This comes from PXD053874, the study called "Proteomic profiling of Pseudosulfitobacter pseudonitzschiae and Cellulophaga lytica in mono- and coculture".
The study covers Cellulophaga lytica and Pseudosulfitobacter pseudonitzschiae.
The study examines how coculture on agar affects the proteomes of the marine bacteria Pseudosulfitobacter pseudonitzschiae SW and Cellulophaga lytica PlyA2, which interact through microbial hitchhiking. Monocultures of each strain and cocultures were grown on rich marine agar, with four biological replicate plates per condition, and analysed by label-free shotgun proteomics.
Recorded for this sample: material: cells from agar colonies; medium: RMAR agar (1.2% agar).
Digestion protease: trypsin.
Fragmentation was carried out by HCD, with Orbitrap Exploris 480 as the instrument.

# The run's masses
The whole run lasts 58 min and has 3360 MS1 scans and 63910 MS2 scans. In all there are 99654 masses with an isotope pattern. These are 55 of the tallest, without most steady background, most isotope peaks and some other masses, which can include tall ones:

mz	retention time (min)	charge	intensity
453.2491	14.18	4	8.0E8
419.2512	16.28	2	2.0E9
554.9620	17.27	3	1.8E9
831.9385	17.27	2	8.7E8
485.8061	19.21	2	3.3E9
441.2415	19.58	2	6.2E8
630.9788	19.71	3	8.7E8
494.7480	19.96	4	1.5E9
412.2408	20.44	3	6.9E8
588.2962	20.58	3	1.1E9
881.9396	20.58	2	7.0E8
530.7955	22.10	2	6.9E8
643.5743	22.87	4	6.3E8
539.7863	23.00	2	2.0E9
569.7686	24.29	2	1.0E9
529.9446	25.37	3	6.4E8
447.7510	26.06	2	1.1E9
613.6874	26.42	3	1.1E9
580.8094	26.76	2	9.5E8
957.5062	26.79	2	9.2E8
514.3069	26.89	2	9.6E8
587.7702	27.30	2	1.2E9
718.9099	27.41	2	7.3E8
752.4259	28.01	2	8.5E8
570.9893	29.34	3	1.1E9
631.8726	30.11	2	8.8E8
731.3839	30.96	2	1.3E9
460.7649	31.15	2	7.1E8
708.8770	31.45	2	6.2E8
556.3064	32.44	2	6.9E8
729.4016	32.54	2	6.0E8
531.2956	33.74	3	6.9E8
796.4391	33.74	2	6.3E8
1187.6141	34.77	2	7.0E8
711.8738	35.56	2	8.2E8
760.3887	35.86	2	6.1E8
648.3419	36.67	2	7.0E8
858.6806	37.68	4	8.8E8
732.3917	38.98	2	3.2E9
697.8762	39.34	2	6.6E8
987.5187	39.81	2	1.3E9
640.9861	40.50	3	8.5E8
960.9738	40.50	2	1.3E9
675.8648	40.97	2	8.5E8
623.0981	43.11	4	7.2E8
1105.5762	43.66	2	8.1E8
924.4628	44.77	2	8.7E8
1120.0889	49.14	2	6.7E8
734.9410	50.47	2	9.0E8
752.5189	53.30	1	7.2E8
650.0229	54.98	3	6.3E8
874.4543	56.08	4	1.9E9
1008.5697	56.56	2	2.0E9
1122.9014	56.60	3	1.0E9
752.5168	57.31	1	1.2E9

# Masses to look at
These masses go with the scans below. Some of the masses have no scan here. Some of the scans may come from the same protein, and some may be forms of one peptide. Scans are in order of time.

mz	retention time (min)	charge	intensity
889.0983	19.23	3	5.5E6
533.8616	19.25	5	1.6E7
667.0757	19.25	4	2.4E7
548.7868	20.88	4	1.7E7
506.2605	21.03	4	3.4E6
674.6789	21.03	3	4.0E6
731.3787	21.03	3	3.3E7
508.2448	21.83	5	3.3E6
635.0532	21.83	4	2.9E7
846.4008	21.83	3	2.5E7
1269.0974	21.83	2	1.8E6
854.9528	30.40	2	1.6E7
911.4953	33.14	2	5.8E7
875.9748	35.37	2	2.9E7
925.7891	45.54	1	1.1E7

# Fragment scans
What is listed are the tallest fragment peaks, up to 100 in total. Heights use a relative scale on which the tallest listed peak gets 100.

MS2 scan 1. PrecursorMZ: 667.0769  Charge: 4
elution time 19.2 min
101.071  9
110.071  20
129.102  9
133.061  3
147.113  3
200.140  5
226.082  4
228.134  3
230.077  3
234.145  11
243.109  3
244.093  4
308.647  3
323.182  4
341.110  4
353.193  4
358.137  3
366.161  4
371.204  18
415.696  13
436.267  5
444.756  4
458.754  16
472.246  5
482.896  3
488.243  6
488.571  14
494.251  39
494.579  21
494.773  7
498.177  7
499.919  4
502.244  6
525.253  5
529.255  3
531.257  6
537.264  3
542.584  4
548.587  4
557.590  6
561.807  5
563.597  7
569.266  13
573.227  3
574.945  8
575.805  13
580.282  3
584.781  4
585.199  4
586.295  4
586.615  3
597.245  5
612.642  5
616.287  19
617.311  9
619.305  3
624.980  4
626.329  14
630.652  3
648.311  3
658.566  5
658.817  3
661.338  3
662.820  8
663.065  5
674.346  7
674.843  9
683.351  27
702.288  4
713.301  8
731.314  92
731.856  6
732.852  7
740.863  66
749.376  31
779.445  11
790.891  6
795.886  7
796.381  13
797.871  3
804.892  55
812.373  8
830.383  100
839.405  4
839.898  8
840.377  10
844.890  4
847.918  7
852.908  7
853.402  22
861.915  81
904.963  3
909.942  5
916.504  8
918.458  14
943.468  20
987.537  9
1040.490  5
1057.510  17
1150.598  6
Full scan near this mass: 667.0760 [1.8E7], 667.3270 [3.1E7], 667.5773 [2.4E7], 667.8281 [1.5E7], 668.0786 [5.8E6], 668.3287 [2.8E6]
Leading candidate: KGHLETIHAYTNDQNLVDNMHSK (99%)
Source protein: Glyceraldehyde-3-phosphate dehydrogenase, type I (Celly_0009, F0REQ2)
Identified fragments:
147.113 y1
234.145 y2
371.204 y3
502.244 y4
616.287 y5
308.647 y5^2+
731.314 y6
366.161 y6^2+
830.383 y7
415.696 y7^2+
943.468 y8
1057.510 y9
529.255 y9^2+
323.182 b3
436.267 b4
779.445 b7
916.504 b8
458.754 b8^2+
987.537 b9
1150.598 b10
575.805 b10^2+
626.329 b11^2+
683.351 b12^2+
740.863 b13^2+
804.892 b14^2+
861.915 b15^2+
574.945 b15^3+
918.458 b16^2+
612.642 b16^3+
129.102 y1-18
353.193 y3-18
713.301 y6-18
812.373 y7-18
1040.490 y9-17
584.781 y10-17^2+
674.346 b12-18^2+
674.843 b12-17^2+
731.856 b13-18^2+
795.886 b14-18^2+
796.381 b14-17^2+
852.908 b15-18^2+
853.402 b15-17^2+
909.942 b16-17^2+
662.820 parent-17^4+
200.140 internal NL-28
228.134 internal NL
230.077 internal ND
243.109 internal QN
244.093 internal DQ
358.137 internal NDQ
498.177 internal DNMH
101.071 Imm-Q
110.071 Imm-H
663.065 parent-17^4+ isotope

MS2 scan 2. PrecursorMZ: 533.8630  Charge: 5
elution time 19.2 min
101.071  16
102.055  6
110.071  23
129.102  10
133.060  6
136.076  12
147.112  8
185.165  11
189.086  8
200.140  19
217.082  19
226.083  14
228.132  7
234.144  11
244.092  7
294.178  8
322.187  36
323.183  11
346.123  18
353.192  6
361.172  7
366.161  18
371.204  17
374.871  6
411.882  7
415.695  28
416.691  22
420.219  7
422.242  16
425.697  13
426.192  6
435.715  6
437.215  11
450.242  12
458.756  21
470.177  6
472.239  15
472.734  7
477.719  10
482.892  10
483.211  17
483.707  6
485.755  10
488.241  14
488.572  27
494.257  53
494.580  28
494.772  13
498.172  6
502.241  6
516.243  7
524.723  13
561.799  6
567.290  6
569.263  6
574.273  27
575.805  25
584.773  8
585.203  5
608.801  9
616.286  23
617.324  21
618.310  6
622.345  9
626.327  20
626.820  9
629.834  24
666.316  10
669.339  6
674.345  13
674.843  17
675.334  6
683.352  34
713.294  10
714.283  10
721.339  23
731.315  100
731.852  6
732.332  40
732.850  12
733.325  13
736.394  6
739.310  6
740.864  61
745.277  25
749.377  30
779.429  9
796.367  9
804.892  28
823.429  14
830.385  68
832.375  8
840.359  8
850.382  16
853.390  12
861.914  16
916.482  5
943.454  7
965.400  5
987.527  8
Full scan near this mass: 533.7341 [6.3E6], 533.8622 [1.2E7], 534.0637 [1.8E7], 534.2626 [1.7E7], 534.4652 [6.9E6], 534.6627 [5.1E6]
The same neutral mass as scan 1, at another charge and at about the same time. The peaks in common include scan 1's y3, y4, y5, y6, y6^2+, y7, y7^2+ and y8.
Leading candidate: KGHLETIHAYTNDQNLVDNMHSK (99%)
Source protein: Glyceraldehyde-3-phosphate dehydrogenase, type I (Celly_0009, F0REQ2)
Identified fragments:
147.112 y1
234.144 y2
371.204 y3
502.241 y4
616.286 y5
731.315 y6
366.161 y6^2+
830.385 y7
415.695 y7^2+
943.454 y8
472.239 y8^2+
323.183 b3
779.429 b7
458.756 b8^2+
987.527 b9
575.805 b10^2+
626.327 b11^2+
683.352 b12^2+
740.864 b13^2+
804.892 b14^2+
861.914 b15^2+
129.102 y1-18
353.192 y3-18
713.294 y6-18
714.283 y6-17
584.773 y10-17^2+
450.242 b8-17^2+
485.755 b9-17^2+
567.290 b10-17^2+
617.324 b11-18^2+
674.345 b12-18^2+
674.843 b12-17^2+
731.852 b13-18^2+
796.367 b14-17^2+
853.390 b15-17^2+
200.140 internal NL-28
228.132 internal NL
244.092 internal DQ
101.071 Imm-Q
102.055 Imm-E
110.071 Imm-H
136.076 Imm-Y
Likely also present: TDEFHDFR [z=2] - b2 217.082, y2 322.187, b3 346.123, y3 437.215, y4 574.273, y5 721.339, b6 745.277, y6 850.382

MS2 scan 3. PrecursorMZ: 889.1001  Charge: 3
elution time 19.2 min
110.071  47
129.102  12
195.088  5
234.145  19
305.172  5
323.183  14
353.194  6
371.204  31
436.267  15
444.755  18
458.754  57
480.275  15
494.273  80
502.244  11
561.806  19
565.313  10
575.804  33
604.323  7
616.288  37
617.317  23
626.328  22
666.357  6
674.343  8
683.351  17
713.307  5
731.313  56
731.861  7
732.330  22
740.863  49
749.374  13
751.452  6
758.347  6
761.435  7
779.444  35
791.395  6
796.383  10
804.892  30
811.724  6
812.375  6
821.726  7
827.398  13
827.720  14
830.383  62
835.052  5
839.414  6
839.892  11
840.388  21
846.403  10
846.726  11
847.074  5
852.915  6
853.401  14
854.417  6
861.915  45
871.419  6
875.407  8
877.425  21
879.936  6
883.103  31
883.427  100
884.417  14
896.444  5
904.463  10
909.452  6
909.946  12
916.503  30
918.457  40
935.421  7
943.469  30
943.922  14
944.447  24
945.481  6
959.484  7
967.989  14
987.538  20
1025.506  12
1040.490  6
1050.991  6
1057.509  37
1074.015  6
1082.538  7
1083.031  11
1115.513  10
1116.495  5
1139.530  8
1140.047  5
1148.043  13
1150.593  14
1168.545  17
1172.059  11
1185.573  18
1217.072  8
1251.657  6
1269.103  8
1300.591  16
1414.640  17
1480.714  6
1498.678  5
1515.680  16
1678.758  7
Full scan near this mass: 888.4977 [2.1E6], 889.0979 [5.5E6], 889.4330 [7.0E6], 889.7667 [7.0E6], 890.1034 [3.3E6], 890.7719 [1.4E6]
Same neutral mass as scan 1, in a different charge state and at about the same time. Shared peaks include scan 1's y2, y3, y4, y5, y6, y7, y8 and y9.
Leading candidate: KGHLETIHAYTNDQNLVDNMHSK (99%)
Source protein: Glyceraldehyde-3-phosphate dehydrogenase, type I (Celly_0009, F0REQ2)
Identified fragments:
234.145 y2
371.204 y3
502.244 y4
616.288 y5
731.313 y6
830.383 y7
943.469 y8
1057.509 y9
1185.573 y10
1300.591 y11
1414.640 y12
1515.680 y13
758.347 y13^2+
1678.758 y14
875.407 y15^2+
943.922 y16^2+
1050.991 y18^2+
1115.513 y19^2+
1172.059 y20^2+
827.398 y21^3+
1269.103 y22^2+
846.403 y22^3+
323.183 b3
436.267 b4
565.313 b5
666.357 b6
779.444 b7
916.503 b8
458.754 b8^2+
987.538 b9
494.273 b9^2+
1150.593 b10
575.804 b10^2+
1251.657 b11
626.328 b11^2+
683.351 b12^2+
1480.714 b13
740.863 b13^2+
804.892 b14^2+
861.915 b15^2+
918.457 b16^2+
967.989 b17^2+
1025.506 b18^2+
1082.538 b19^2+
1148.043 b20^2+
129.102 y1-18
353.194 y3-18
713.307 y6-18
812.375 y7-18
1040.490 y9-17
1168.545 y10-17
935.421 y16-17^2+
305.172 b3-18
761.435 b7-18
617.317 b11-18^2+
674.343 b12-18^2+
731.861 b13-18^2+
796.383 b14-17^2+
852.915 b15-18^2+
853.401 b15-17^2+
909.452 b16-18^2+
909.946 b16-17^2+
959.484 b17-17^2+
1074.015 b19-17^2+
1139.530 b20-17^2+
883.103 parent-18^3+
883.427 parent-17^3+
195.088 internal GH
110.071 Imm-H
1083.031 b19^2+ isotope

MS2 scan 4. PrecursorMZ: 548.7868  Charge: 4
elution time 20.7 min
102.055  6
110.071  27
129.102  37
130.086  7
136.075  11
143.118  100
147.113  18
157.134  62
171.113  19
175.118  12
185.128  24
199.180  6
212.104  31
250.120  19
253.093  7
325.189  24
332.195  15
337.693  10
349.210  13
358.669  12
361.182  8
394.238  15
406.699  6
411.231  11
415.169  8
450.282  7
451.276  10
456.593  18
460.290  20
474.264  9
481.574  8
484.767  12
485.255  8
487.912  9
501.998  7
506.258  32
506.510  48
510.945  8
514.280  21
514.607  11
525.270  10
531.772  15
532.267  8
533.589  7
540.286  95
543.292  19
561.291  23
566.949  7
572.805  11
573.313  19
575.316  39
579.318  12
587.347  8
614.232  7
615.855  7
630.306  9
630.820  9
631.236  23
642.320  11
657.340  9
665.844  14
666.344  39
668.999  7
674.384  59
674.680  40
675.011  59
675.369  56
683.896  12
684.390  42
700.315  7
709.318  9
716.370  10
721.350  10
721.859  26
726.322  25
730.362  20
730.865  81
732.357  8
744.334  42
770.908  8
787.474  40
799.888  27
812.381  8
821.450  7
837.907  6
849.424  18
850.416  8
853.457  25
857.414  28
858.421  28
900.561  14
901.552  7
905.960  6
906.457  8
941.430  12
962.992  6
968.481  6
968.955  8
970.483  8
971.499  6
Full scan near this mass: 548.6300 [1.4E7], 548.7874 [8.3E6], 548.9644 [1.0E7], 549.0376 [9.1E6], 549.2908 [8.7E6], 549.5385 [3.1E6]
Leading candidate: GIPNIVHGVNHLEHNPDTTK (99%)
Source protein: Glyceraldehyde-3-phosphate dehydrogenase, type I (Celly_0009, F0REQ2)
Identified fragments:
147.113 y1
349.210 y3
561.291 y5
812.381 y7
406.699 y7^2+
941.430 y8
487.912 y13^3+
799.888 y14^2+
533.589 y14^3+
849.424 y15^2+
905.960 y16^2+
962.992 y17^2+
642.320 y17^3+
674.680 y18^3+
506.258 y18^4+
171.113 b2
129.102 y1-18
130.086 y1-17
143.118 a2
102.055 Imm-E
110.071 Imm-H
506.510 y18^4+ isotope
675.011 y18^3+ isotope
906.457 y16^2+ isotope

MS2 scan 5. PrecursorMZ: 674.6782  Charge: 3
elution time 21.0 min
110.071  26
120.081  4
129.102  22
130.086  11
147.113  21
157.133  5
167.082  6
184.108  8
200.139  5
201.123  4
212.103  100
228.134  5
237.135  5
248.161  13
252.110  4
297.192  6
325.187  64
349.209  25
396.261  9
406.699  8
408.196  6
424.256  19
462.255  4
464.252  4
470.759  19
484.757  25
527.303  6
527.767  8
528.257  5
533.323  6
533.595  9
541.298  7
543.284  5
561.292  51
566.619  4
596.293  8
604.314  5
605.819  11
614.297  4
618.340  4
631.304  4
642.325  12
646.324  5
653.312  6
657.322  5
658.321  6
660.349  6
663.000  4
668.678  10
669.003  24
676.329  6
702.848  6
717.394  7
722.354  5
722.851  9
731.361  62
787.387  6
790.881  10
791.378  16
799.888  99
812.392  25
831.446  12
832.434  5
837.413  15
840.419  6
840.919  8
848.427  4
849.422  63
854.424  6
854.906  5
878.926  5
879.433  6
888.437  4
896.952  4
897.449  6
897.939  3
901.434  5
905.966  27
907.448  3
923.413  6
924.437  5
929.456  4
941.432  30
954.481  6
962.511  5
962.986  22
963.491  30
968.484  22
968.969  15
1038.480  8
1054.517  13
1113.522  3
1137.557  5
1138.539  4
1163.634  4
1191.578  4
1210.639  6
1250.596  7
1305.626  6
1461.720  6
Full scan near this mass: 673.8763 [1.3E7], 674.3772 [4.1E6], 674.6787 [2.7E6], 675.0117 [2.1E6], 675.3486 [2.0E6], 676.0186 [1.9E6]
Relative to scan 4, this peptide measures about 170.11 Da lighter. Shared peaks include that scan's y7, y7^2+, y8, y14^2+, y15^2+, y16^2+, y17^2+ and y17^3+.
Leading candidate: PNIVHGVNHLEHNPDTTK (99%)
Source protein: Glyceraldehyde-3-phosphate dehydrogenase, type I (Celly_0009, F0REQ2)
Identified fragments:
147.113 y1
248.161 y2
349.209 y3
561.292 y5
812.392 y7
406.699 y7^2+
941.432 y8
1054.517 y9
527.767 y9^2+
1191.578 y10
596.293 y10^2+
1305.626 y11
653.312 y11^2+
702.848 y12^2+
799.888 y14^2+
849.422 y15^2+
566.619 y15^3+
905.966 y16^2+
604.314 y16^3+
962.986 y17^2+
642.325 y17^3+
212.103 b2
325.187 b3
424.256 b4
618.340 b6
831.446 b8
484.757 b9^2+
541.298 b10^2+
1210.639 b11
605.819 b11^2+
837.413 b15^2+
129.102 y1-18
130.086 y1-17
543.284 y5-18
657.322 y6-18
923.413 y8-18
790.881 y14-18^2+
791.378 y14-17^2+
840.419 y15-18^2+
896.952 y16-18^2+
897.449 y16-17^2+
954.481 y17-17^2+
722.851 b13-17^2+
878.926 b16-18^2+
929.456 b17-18^2+
184.108 a2
297.192 a3
396.261 a4
668.678 parent-18^3+
669.003 parent-17^3+
200.139 internal NI-28
228.134 internal NI
237.135 internal VH
252.110 internal NH
408.196 internal HGVN
110.071 Imm-H
840.919 y15-18^2+ isotope
879.433 b16-18^2+ isotope
963.491 y17^2+ isotope

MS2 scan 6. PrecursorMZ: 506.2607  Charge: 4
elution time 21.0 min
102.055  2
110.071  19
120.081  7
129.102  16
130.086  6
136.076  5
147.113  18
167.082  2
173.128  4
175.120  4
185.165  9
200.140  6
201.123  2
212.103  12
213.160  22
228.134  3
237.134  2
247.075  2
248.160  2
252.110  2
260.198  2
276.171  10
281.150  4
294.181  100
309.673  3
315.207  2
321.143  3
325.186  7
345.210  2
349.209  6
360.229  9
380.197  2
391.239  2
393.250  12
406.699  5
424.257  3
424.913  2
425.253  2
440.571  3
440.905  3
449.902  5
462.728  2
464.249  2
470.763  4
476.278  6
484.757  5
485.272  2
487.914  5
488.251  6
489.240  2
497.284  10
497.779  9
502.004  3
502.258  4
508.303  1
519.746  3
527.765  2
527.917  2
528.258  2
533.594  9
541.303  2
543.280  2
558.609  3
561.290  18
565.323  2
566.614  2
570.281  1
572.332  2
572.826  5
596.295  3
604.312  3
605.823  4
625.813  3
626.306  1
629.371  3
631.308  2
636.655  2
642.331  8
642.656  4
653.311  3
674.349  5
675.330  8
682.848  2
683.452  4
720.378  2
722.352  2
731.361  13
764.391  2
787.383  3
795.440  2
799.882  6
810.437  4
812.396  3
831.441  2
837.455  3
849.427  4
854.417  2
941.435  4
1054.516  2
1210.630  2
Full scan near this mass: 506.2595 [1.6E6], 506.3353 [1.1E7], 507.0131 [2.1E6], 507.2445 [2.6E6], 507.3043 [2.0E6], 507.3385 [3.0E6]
The same neutral mass as scan 5, in a different charge state and at about the same time. The peaks in common include scan 5's y9^2+, y10^2+, y11^2+, y14^2+, y15^2+, y15^3+, y16^3+ and y17^3+.
Leading candidate: PNIVHGVNHLEHNPDTTK (99%)
Source protein: Glyceraldehyde-3-phosphate dehydrogenase, type I (Celly_0009, F0REQ2)
Identified fragments:
147.113 y1
248.160 y2
349.209 y3
561.290 y5
281.150 y5^2+
675.330 y6
812.396 y7
406.699 y7^2+
941.435 y8
1054.516 y9
527.765 y9^2+
596.295 y10^2+
653.311 y11^2+
799.882 y14^2+
533.594 y14^3+
849.427 y15^2+
566.614 y15^3+
604.312 y16^3+
642.331 y17^3+
212.103 b2
325.186 b3
424.257 b4
309.673 b6^2+
831.441 b8
484.757 b9^2+
541.303 b10^2+
1210.630 b11
605.823 b11^2+
674.349 b12^2+
449.902 b12^3+
731.361 b13^2+
487.914 b13^3+
558.609 b15^3+
129.102 y1-18
130.086 y1-17
543.280 y5-18
502.004 parent-17^4+
102.055 Imm-E
110.071 Imm-H
488.251 b13^3+ isotope
502.258 parent-17^4+ isotope

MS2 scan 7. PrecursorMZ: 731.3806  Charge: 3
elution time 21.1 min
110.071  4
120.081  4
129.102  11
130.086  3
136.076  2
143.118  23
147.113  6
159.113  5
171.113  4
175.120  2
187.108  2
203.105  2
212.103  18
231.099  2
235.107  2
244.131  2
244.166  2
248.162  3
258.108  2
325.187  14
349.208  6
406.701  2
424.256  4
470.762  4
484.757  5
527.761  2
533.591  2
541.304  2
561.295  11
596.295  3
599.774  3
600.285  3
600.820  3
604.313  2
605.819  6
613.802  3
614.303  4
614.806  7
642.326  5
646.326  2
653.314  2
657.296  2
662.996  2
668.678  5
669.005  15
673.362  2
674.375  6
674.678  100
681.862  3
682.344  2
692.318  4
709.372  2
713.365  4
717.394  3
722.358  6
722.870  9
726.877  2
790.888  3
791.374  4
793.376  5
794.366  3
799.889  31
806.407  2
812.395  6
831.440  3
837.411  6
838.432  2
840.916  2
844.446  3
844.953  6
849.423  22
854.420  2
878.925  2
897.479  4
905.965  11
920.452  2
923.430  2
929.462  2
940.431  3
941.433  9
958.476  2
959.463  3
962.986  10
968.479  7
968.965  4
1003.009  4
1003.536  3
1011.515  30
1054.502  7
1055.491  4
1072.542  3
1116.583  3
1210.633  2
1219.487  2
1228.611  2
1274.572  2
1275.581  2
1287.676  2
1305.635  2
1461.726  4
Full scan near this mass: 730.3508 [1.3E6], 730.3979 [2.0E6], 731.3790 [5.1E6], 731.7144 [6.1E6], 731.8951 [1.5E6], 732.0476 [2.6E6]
Same neutral mass as scan 4, at another charge and at about the same time. The peaks in common include scan 4's y7^2+, y8, y14^2+, y15^2+, y16^2+, y17^2+, y17^3+ and y18^3+.
Leading candidate: GIPNIVHGVNHLEHNPDTTK (99%)
Source protein: Glyceraldehyde-3-phosphate dehydrogenase, type I (Celly_0009, F0REQ2)
Identified fragments:
147.113 y1
248.162 y2
349.208 y3
561.295 y5
812.395 y7
406.701 y7^2+
941.433 y8
1054.502 y9
527.761 y9^2+
596.295 y10^2+
1305.635 y11
653.314 y11^2+
1461.726 y13
799.889 y14^2+
849.423 y15^2+
905.965 y16^2+
962.986 y17^2+
642.326 y17^3+
1011.515 y18^2+
674.678 y18^3+
171.113 b2
129.102 y1-18
130.086 y1-17
923.430 y8-18
722.358 y13-18^2+
790.888 y14-18^2+
791.374 y14-17^2+
840.916 y15-17^2+
1003.009 y18-17^2+
681.862 b13-18^2+
143.118 a2
325.187 internal IPN
424.256 internal PNIV
110.071 Imm-H

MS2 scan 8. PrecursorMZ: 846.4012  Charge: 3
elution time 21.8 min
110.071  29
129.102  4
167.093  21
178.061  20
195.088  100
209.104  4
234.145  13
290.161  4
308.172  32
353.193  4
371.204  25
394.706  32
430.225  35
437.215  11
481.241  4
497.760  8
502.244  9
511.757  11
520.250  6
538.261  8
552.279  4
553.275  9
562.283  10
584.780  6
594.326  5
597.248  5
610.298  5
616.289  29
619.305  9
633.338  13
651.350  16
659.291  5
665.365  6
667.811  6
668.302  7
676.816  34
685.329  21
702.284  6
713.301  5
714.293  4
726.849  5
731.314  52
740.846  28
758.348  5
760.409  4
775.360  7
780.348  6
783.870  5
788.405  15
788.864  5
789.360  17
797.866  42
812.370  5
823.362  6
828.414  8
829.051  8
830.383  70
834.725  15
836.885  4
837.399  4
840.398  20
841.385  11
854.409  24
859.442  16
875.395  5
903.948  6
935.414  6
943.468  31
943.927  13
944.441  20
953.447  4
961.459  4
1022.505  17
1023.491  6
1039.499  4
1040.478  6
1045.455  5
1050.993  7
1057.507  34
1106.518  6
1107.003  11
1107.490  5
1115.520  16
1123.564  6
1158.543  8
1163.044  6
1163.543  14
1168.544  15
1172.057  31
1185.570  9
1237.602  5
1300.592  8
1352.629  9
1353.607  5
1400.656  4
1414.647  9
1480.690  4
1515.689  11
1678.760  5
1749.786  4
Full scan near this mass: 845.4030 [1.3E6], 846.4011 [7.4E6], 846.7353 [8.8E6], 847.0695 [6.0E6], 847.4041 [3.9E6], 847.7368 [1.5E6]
Compared with scan 3, the neutral mass is about 128.10 Da lighter. The peaks in common include that scan's y13, y13^2+, y14, y15^2+, y16^2+, y18^2+, y19^2+ and y20^2+. Shifted by that mass: scan 3's b3 to 195.088 (b2 here), b4 to 308.172 (b3 here), b5 to 437.215 (b4 here), b6 to 538.261 (b5 here), b7 to 651.350 (b6 here).
Leading candidate: GHLETIHAYTNDQNLVDNMHSK (99%)
Source protein: Glyceraldehyde-3-phosphate dehydrogenase, type I (Celly_0009, F0REQ2)
Identified fragments:
234.145 y2
371.204 y3
502.244 y4
616.289 y5
731.314 y6
830.383 y7
943.468 y8
1057.507 y9
1185.570 y10
1300.592 y11
1414.647 y12
1515.689 y13
758.348 y13^2+
1678.760 y14
1749.786 y15
875.395 y15^2+
943.927 y16^2+
1050.993 y18^2+
1115.520 y19^2+
1172.057 y20^2+
195.088 b2
308.172 b3
437.215 b4
538.261 b5
651.350 b6
788.405 b7
394.706 b7^2+
859.442 b8
430.225 b8^2+
1022.505 b9
511.757 b9^2+
1123.564 b10
562.283 b10^2+
1237.602 b11
619.305 b11^2+
1352.629 b12
676.816 b12^2+
1480.690 b13
740.846 b13^2+
797.866 b14^2+
854.409 b15^2+
903.948 b16^2+
961.459 b17^2+
129.102 y1-18
353.193 y3-18
713.301 y6-18
714.293 y6-17
812.370 y7-18
1039.499 y9-18
1040.478 y9-17
1168.544 y10-17
584.780 y10-17^2+
935.414 y16-17^2+
1106.518 y19-18^2+
1107.003 y19-17^2+
1163.044 y20-18^2+
1163.543 y20-17^2+
290.161 b3-18
520.250 b5-18
633.338 b6-18
553.275 b10-18^2+
610.298 b11-18^2+
667.811 b12-18^2+
668.302 b12-17^2+
788.864 b14-18^2+
789.360 b14-17^2+
167.093 a2
760.409 a7
840.398 parent-18^3+
209.104 internal HA
481.241 internal HLET
110.071 Imm-H

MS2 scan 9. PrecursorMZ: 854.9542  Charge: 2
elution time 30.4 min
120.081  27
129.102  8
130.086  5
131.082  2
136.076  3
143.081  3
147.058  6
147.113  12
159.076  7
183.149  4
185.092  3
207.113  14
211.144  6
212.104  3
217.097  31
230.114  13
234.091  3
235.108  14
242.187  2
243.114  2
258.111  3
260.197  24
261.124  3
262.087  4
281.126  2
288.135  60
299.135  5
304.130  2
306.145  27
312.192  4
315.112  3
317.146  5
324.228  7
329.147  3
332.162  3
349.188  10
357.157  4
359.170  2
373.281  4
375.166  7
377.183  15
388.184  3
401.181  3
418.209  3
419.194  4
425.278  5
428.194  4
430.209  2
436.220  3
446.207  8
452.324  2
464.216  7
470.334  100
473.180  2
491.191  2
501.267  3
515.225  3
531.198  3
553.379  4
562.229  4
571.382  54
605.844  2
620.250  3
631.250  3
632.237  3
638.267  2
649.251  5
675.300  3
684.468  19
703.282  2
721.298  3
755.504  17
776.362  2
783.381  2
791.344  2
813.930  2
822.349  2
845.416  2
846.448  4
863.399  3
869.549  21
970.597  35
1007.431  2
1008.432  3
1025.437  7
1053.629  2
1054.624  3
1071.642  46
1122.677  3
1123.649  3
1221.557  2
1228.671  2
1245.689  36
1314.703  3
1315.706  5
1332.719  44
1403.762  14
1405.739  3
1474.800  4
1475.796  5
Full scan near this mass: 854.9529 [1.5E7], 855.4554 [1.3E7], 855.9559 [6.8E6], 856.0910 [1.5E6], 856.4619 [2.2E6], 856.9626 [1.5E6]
Leading candidate: FSAASC[+71.0371]TTNAITPILK (90%)
Source protein: Glyceraldehyde-3-phosphate dehydrogenase, type I (Celly_0009, F0REQ2)
Identified fragments:
147.113 y1
260.197 y2
373.281 y3
470.334 y4
571.382 y5
684.468 y6
755.504 y7
869.549 y8
970.597 y9
1071.642 y10
1245.689 y11
1332.719 y12
1403.762 y13
1474.800 y14
235.108 b2
306.145 b3
377.183 b4
464.216 b5
638.267 b6
1025.437 b10
129.102 y1-18
130.086 y1-17
242.187 y2-18
452.324 y4-18
1053.629 y10-18
1054.624 y10-17
1228.671 y11-17
1314.703 y12-18
1315.706 y12-17
217.097 b2-18
288.135 b3-18
359.170 b4-18
446.207 b5-18
620.250 b6-18
721.298 b7-18
822.349 b8-18
1007.431 b10-18
1221.557 b12-18
207.113 a2
349.188 a4
436.220 a5
131.082 internal SA-28
143.081 internal AA
159.076 internal SA
183.149 internal PI-28
211.144 internal PI
212.104 internal SAA-18
230.114 internal SAA
234.091 internal SC[+71.0371]-28
262.087 internal SC[+71.0371]
299.135 internal TTN-18
312.192 internal ITP
317.146 internal TTN
324.228 internal PIL
388.184 internal TTNA
425.278 internal ITPI
491.191 internal C[+71.0371]TTN
120.081 Imm-F
1008.432 b10-18 isotope
1475.796 y14 isotope

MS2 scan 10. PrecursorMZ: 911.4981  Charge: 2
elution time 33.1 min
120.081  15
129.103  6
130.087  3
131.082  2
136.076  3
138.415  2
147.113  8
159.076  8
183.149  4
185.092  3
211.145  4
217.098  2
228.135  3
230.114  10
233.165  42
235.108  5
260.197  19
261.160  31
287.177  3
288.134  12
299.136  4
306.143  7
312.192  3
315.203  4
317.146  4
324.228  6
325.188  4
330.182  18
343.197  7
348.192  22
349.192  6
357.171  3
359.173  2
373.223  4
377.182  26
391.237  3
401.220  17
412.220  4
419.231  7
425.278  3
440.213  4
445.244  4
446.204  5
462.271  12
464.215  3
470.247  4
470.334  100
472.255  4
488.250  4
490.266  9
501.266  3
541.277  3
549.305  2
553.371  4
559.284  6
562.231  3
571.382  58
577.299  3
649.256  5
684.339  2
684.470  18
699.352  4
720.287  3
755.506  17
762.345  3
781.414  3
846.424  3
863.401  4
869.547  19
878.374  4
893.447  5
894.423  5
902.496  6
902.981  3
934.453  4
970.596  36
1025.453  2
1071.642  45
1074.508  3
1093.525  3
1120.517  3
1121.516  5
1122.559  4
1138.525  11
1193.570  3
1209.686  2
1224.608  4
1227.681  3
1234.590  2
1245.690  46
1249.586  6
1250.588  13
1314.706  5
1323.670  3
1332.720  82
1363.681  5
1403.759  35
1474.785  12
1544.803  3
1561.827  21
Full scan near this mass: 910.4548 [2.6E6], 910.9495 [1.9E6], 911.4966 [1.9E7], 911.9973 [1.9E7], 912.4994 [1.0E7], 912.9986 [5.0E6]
Compared with scan 9, this peptide measures about 113.09 Da heavier. The peaks in common include that scan's y7, y8, y9, y10, y11, y12, y13 and y14. Shifted by that mass: that scan's b2 to 348.192 (b3 here), b3 to 419.231 (b4 here), b4 to 490.266 (b5 here), b5 to 577.299 (b6 here), b10 to 1138.525 (b11 here).
Leading candidate: IFSAASC[+71.0371]TTNAITPILK (90%)
Source protein: Glyceraldehyde-3-phosphate dehydrogenase, type I (Celly_0009, F0REQ2)
Identified fragments:
147.113 y1
260.197 y2
470.334 y4
571.382 y5
684.470 y6
755.506 y7
869.547 y8
970.596 y9
1071.642 y10
1245.690 y11
1332.720 y12
1403.759 y13
1474.785 y14
1561.827 y15
781.414 y15^2+
261.160 b2
348.192 b3
419.231 b4
490.266 b5
577.299 b6
1138.525 b11
129.103 y1-18
130.087 y1-17
553.371 y5-18
1227.681 y11-18
1314.706 y12-18
330.182 b3-18
401.220 b4-18
472.255 b5-18
559.284 b6-18
1120.517 b11-18
233.165 a2
391.237 a4
462.271 a5
549.305 a6
902.496 parent-18^2+
902.981 parent-17^2+
131.082 internal SA-28
159.076 internal SA
183.149 internal PI-28
211.145 internal PI
217.098 internal FS-18
230.114 internal SAA
235.108 internal FS
288.134 internal FSA-18
299.136 internal TTN-18
306.143 internal FSA
312.192 internal ITP
317.146 internal TTN
324.228 internal PIL
377.182 internal FSAA
425.278 internal ITPI
120.081 Imm-F

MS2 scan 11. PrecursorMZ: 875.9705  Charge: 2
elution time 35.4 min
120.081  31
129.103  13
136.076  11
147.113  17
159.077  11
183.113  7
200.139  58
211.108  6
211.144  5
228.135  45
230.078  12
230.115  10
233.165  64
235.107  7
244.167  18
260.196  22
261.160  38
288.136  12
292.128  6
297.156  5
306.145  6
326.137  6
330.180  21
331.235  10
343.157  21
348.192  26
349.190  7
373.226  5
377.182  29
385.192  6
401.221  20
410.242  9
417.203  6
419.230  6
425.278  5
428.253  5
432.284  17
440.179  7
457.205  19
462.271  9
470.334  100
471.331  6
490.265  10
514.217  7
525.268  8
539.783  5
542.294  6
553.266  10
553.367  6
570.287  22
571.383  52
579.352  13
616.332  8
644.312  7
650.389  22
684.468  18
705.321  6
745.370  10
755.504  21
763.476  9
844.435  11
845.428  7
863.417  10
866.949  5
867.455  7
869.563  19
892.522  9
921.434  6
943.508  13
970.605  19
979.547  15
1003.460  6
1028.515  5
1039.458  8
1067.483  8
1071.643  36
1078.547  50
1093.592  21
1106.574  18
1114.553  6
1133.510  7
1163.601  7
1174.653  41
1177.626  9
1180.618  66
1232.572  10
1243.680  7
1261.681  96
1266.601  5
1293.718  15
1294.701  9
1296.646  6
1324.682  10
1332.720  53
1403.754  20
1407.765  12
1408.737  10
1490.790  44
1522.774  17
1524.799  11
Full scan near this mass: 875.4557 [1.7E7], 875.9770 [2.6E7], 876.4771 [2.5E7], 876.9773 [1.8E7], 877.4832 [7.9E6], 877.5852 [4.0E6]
Relative to scan 10, this peptide measures about 71.06 Da lighter. The peaks in common include scan 10's b5, y1, y2, y4, y5, y6, y7 and y10. Shifted by that mass: scan 10's b11 to 1067.483, y11 to 1174.653, y12 to 1261.681, y13 to 1332.720, y14 to 1403.754.
Leading candidate: IFSAASCTTNAITPILK (90%)
Source protein: Glyceraldehyde-3-phosphate dehydrogenase, type I (Celly_0009, F0REQ2)
Identified fragments:
147.113 y1
260.196 y2
470.334 y4
571.383 y5
684.468 y6
755.504 y7
1071.643 y10
1174.653 y11
1261.681 y12
1332.720 y13
1403.754 y14
1490.790 y15
261.160 b2
348.192 b3
419.230 b4
490.265 b5
1067.483 b11
129.103 y1-18
553.367 y5-18
1243.680 y12-18
330.180 b3-18
401.221 b4-18
233.165 a2
462.271 a5
867.455 parent-17^2+
159.077 internal SA
211.144 internal PI
230.115 internal SAA
235.107 internal FS
288.136 internal FSA-18
306.145 internal FSA
377.182 internal FSAA
425.278 internal ITPI
120.081 Imm-F

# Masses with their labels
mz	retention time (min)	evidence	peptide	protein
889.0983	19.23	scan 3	KGHLETIHAYTNDQNLVDNMHSK	Glyceraldehyde-3-phosphate dehydrogenase, type I (F0REQ2)
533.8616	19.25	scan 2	KGHLETIHAYTNDQNLVDNMHSK	Glyceraldehyde-3-phosphate dehydrogenase, type I (F0REQ2)
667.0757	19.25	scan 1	KGHLETIHAYTNDQNLVDNMHSK	Glyceraldehyde-3-phosphate dehydrogenase, type I (F0REQ2)
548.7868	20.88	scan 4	GIPNIVHGVNHLEHNPDTTK	Glyceraldehyde-3-phosphate dehydrogenase, type I (F0REQ2)
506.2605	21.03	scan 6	PNIVHGVNHLEHNPDTTK	Glyceraldehyde-3-phosphate dehydrogenase, type I (F0REQ2)
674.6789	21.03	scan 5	PNIVHGVNHLEHNPDTTK	Glyceraldehyde-3-phosphate dehydrogenase, type I (F0REQ2)
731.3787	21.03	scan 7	GIPNIVHGVNHLEHNPDTTK	Glyceraldehyde-3-phosphate dehydrogenase, type I (F0REQ2)
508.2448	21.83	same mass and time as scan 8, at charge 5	GHLETIHAYTNDQNLVDNMHSK	Glyceraldehyde-3-phosphate dehydrogenase, type I (F0REQ2)
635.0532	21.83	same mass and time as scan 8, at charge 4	GHLETIHAYTNDQNLVDNMHSK	Glyceraldehyde-3-phosphate dehydrogenase, type I (F0REQ2)
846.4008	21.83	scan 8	GHLETIHAYTNDQNLVDNMHSK	Glyceraldehyde-3-phosphate dehydrogenase, type I (F0REQ2)
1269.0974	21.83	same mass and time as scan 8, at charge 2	GHLETIHAYTNDQNLVDNMHSK	Glyceraldehyde-3-phosphate dehydrogenase, type I (F0REQ2)
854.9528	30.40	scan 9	FSAASC[+71.0371]TTNAITPILK	Glyceraldehyde-3-phosphate dehydrogenase, type I (F0REQ2)
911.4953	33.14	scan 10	IFSAASC[+71.0371]TTNAITPILK	Glyceraldehyde-3-phosphate dehydrogenase, type I (F0REQ2)
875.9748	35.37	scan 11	IFSAASCTTNAITPILK	Glyceraldehyde-3-phosphate dehydrogenase, type I (F0REQ2)
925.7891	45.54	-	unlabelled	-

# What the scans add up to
- Scans 1, 2, 3, 4, 5, 6, 7, 8, 9, 10 and 11: 6 peptides of Glyceraldehyde-3-phosphate dehydrogenase, type I (Celly_0009, F0REQ2). These scans cover residues 266-302 and 312-334 of its 482 residues.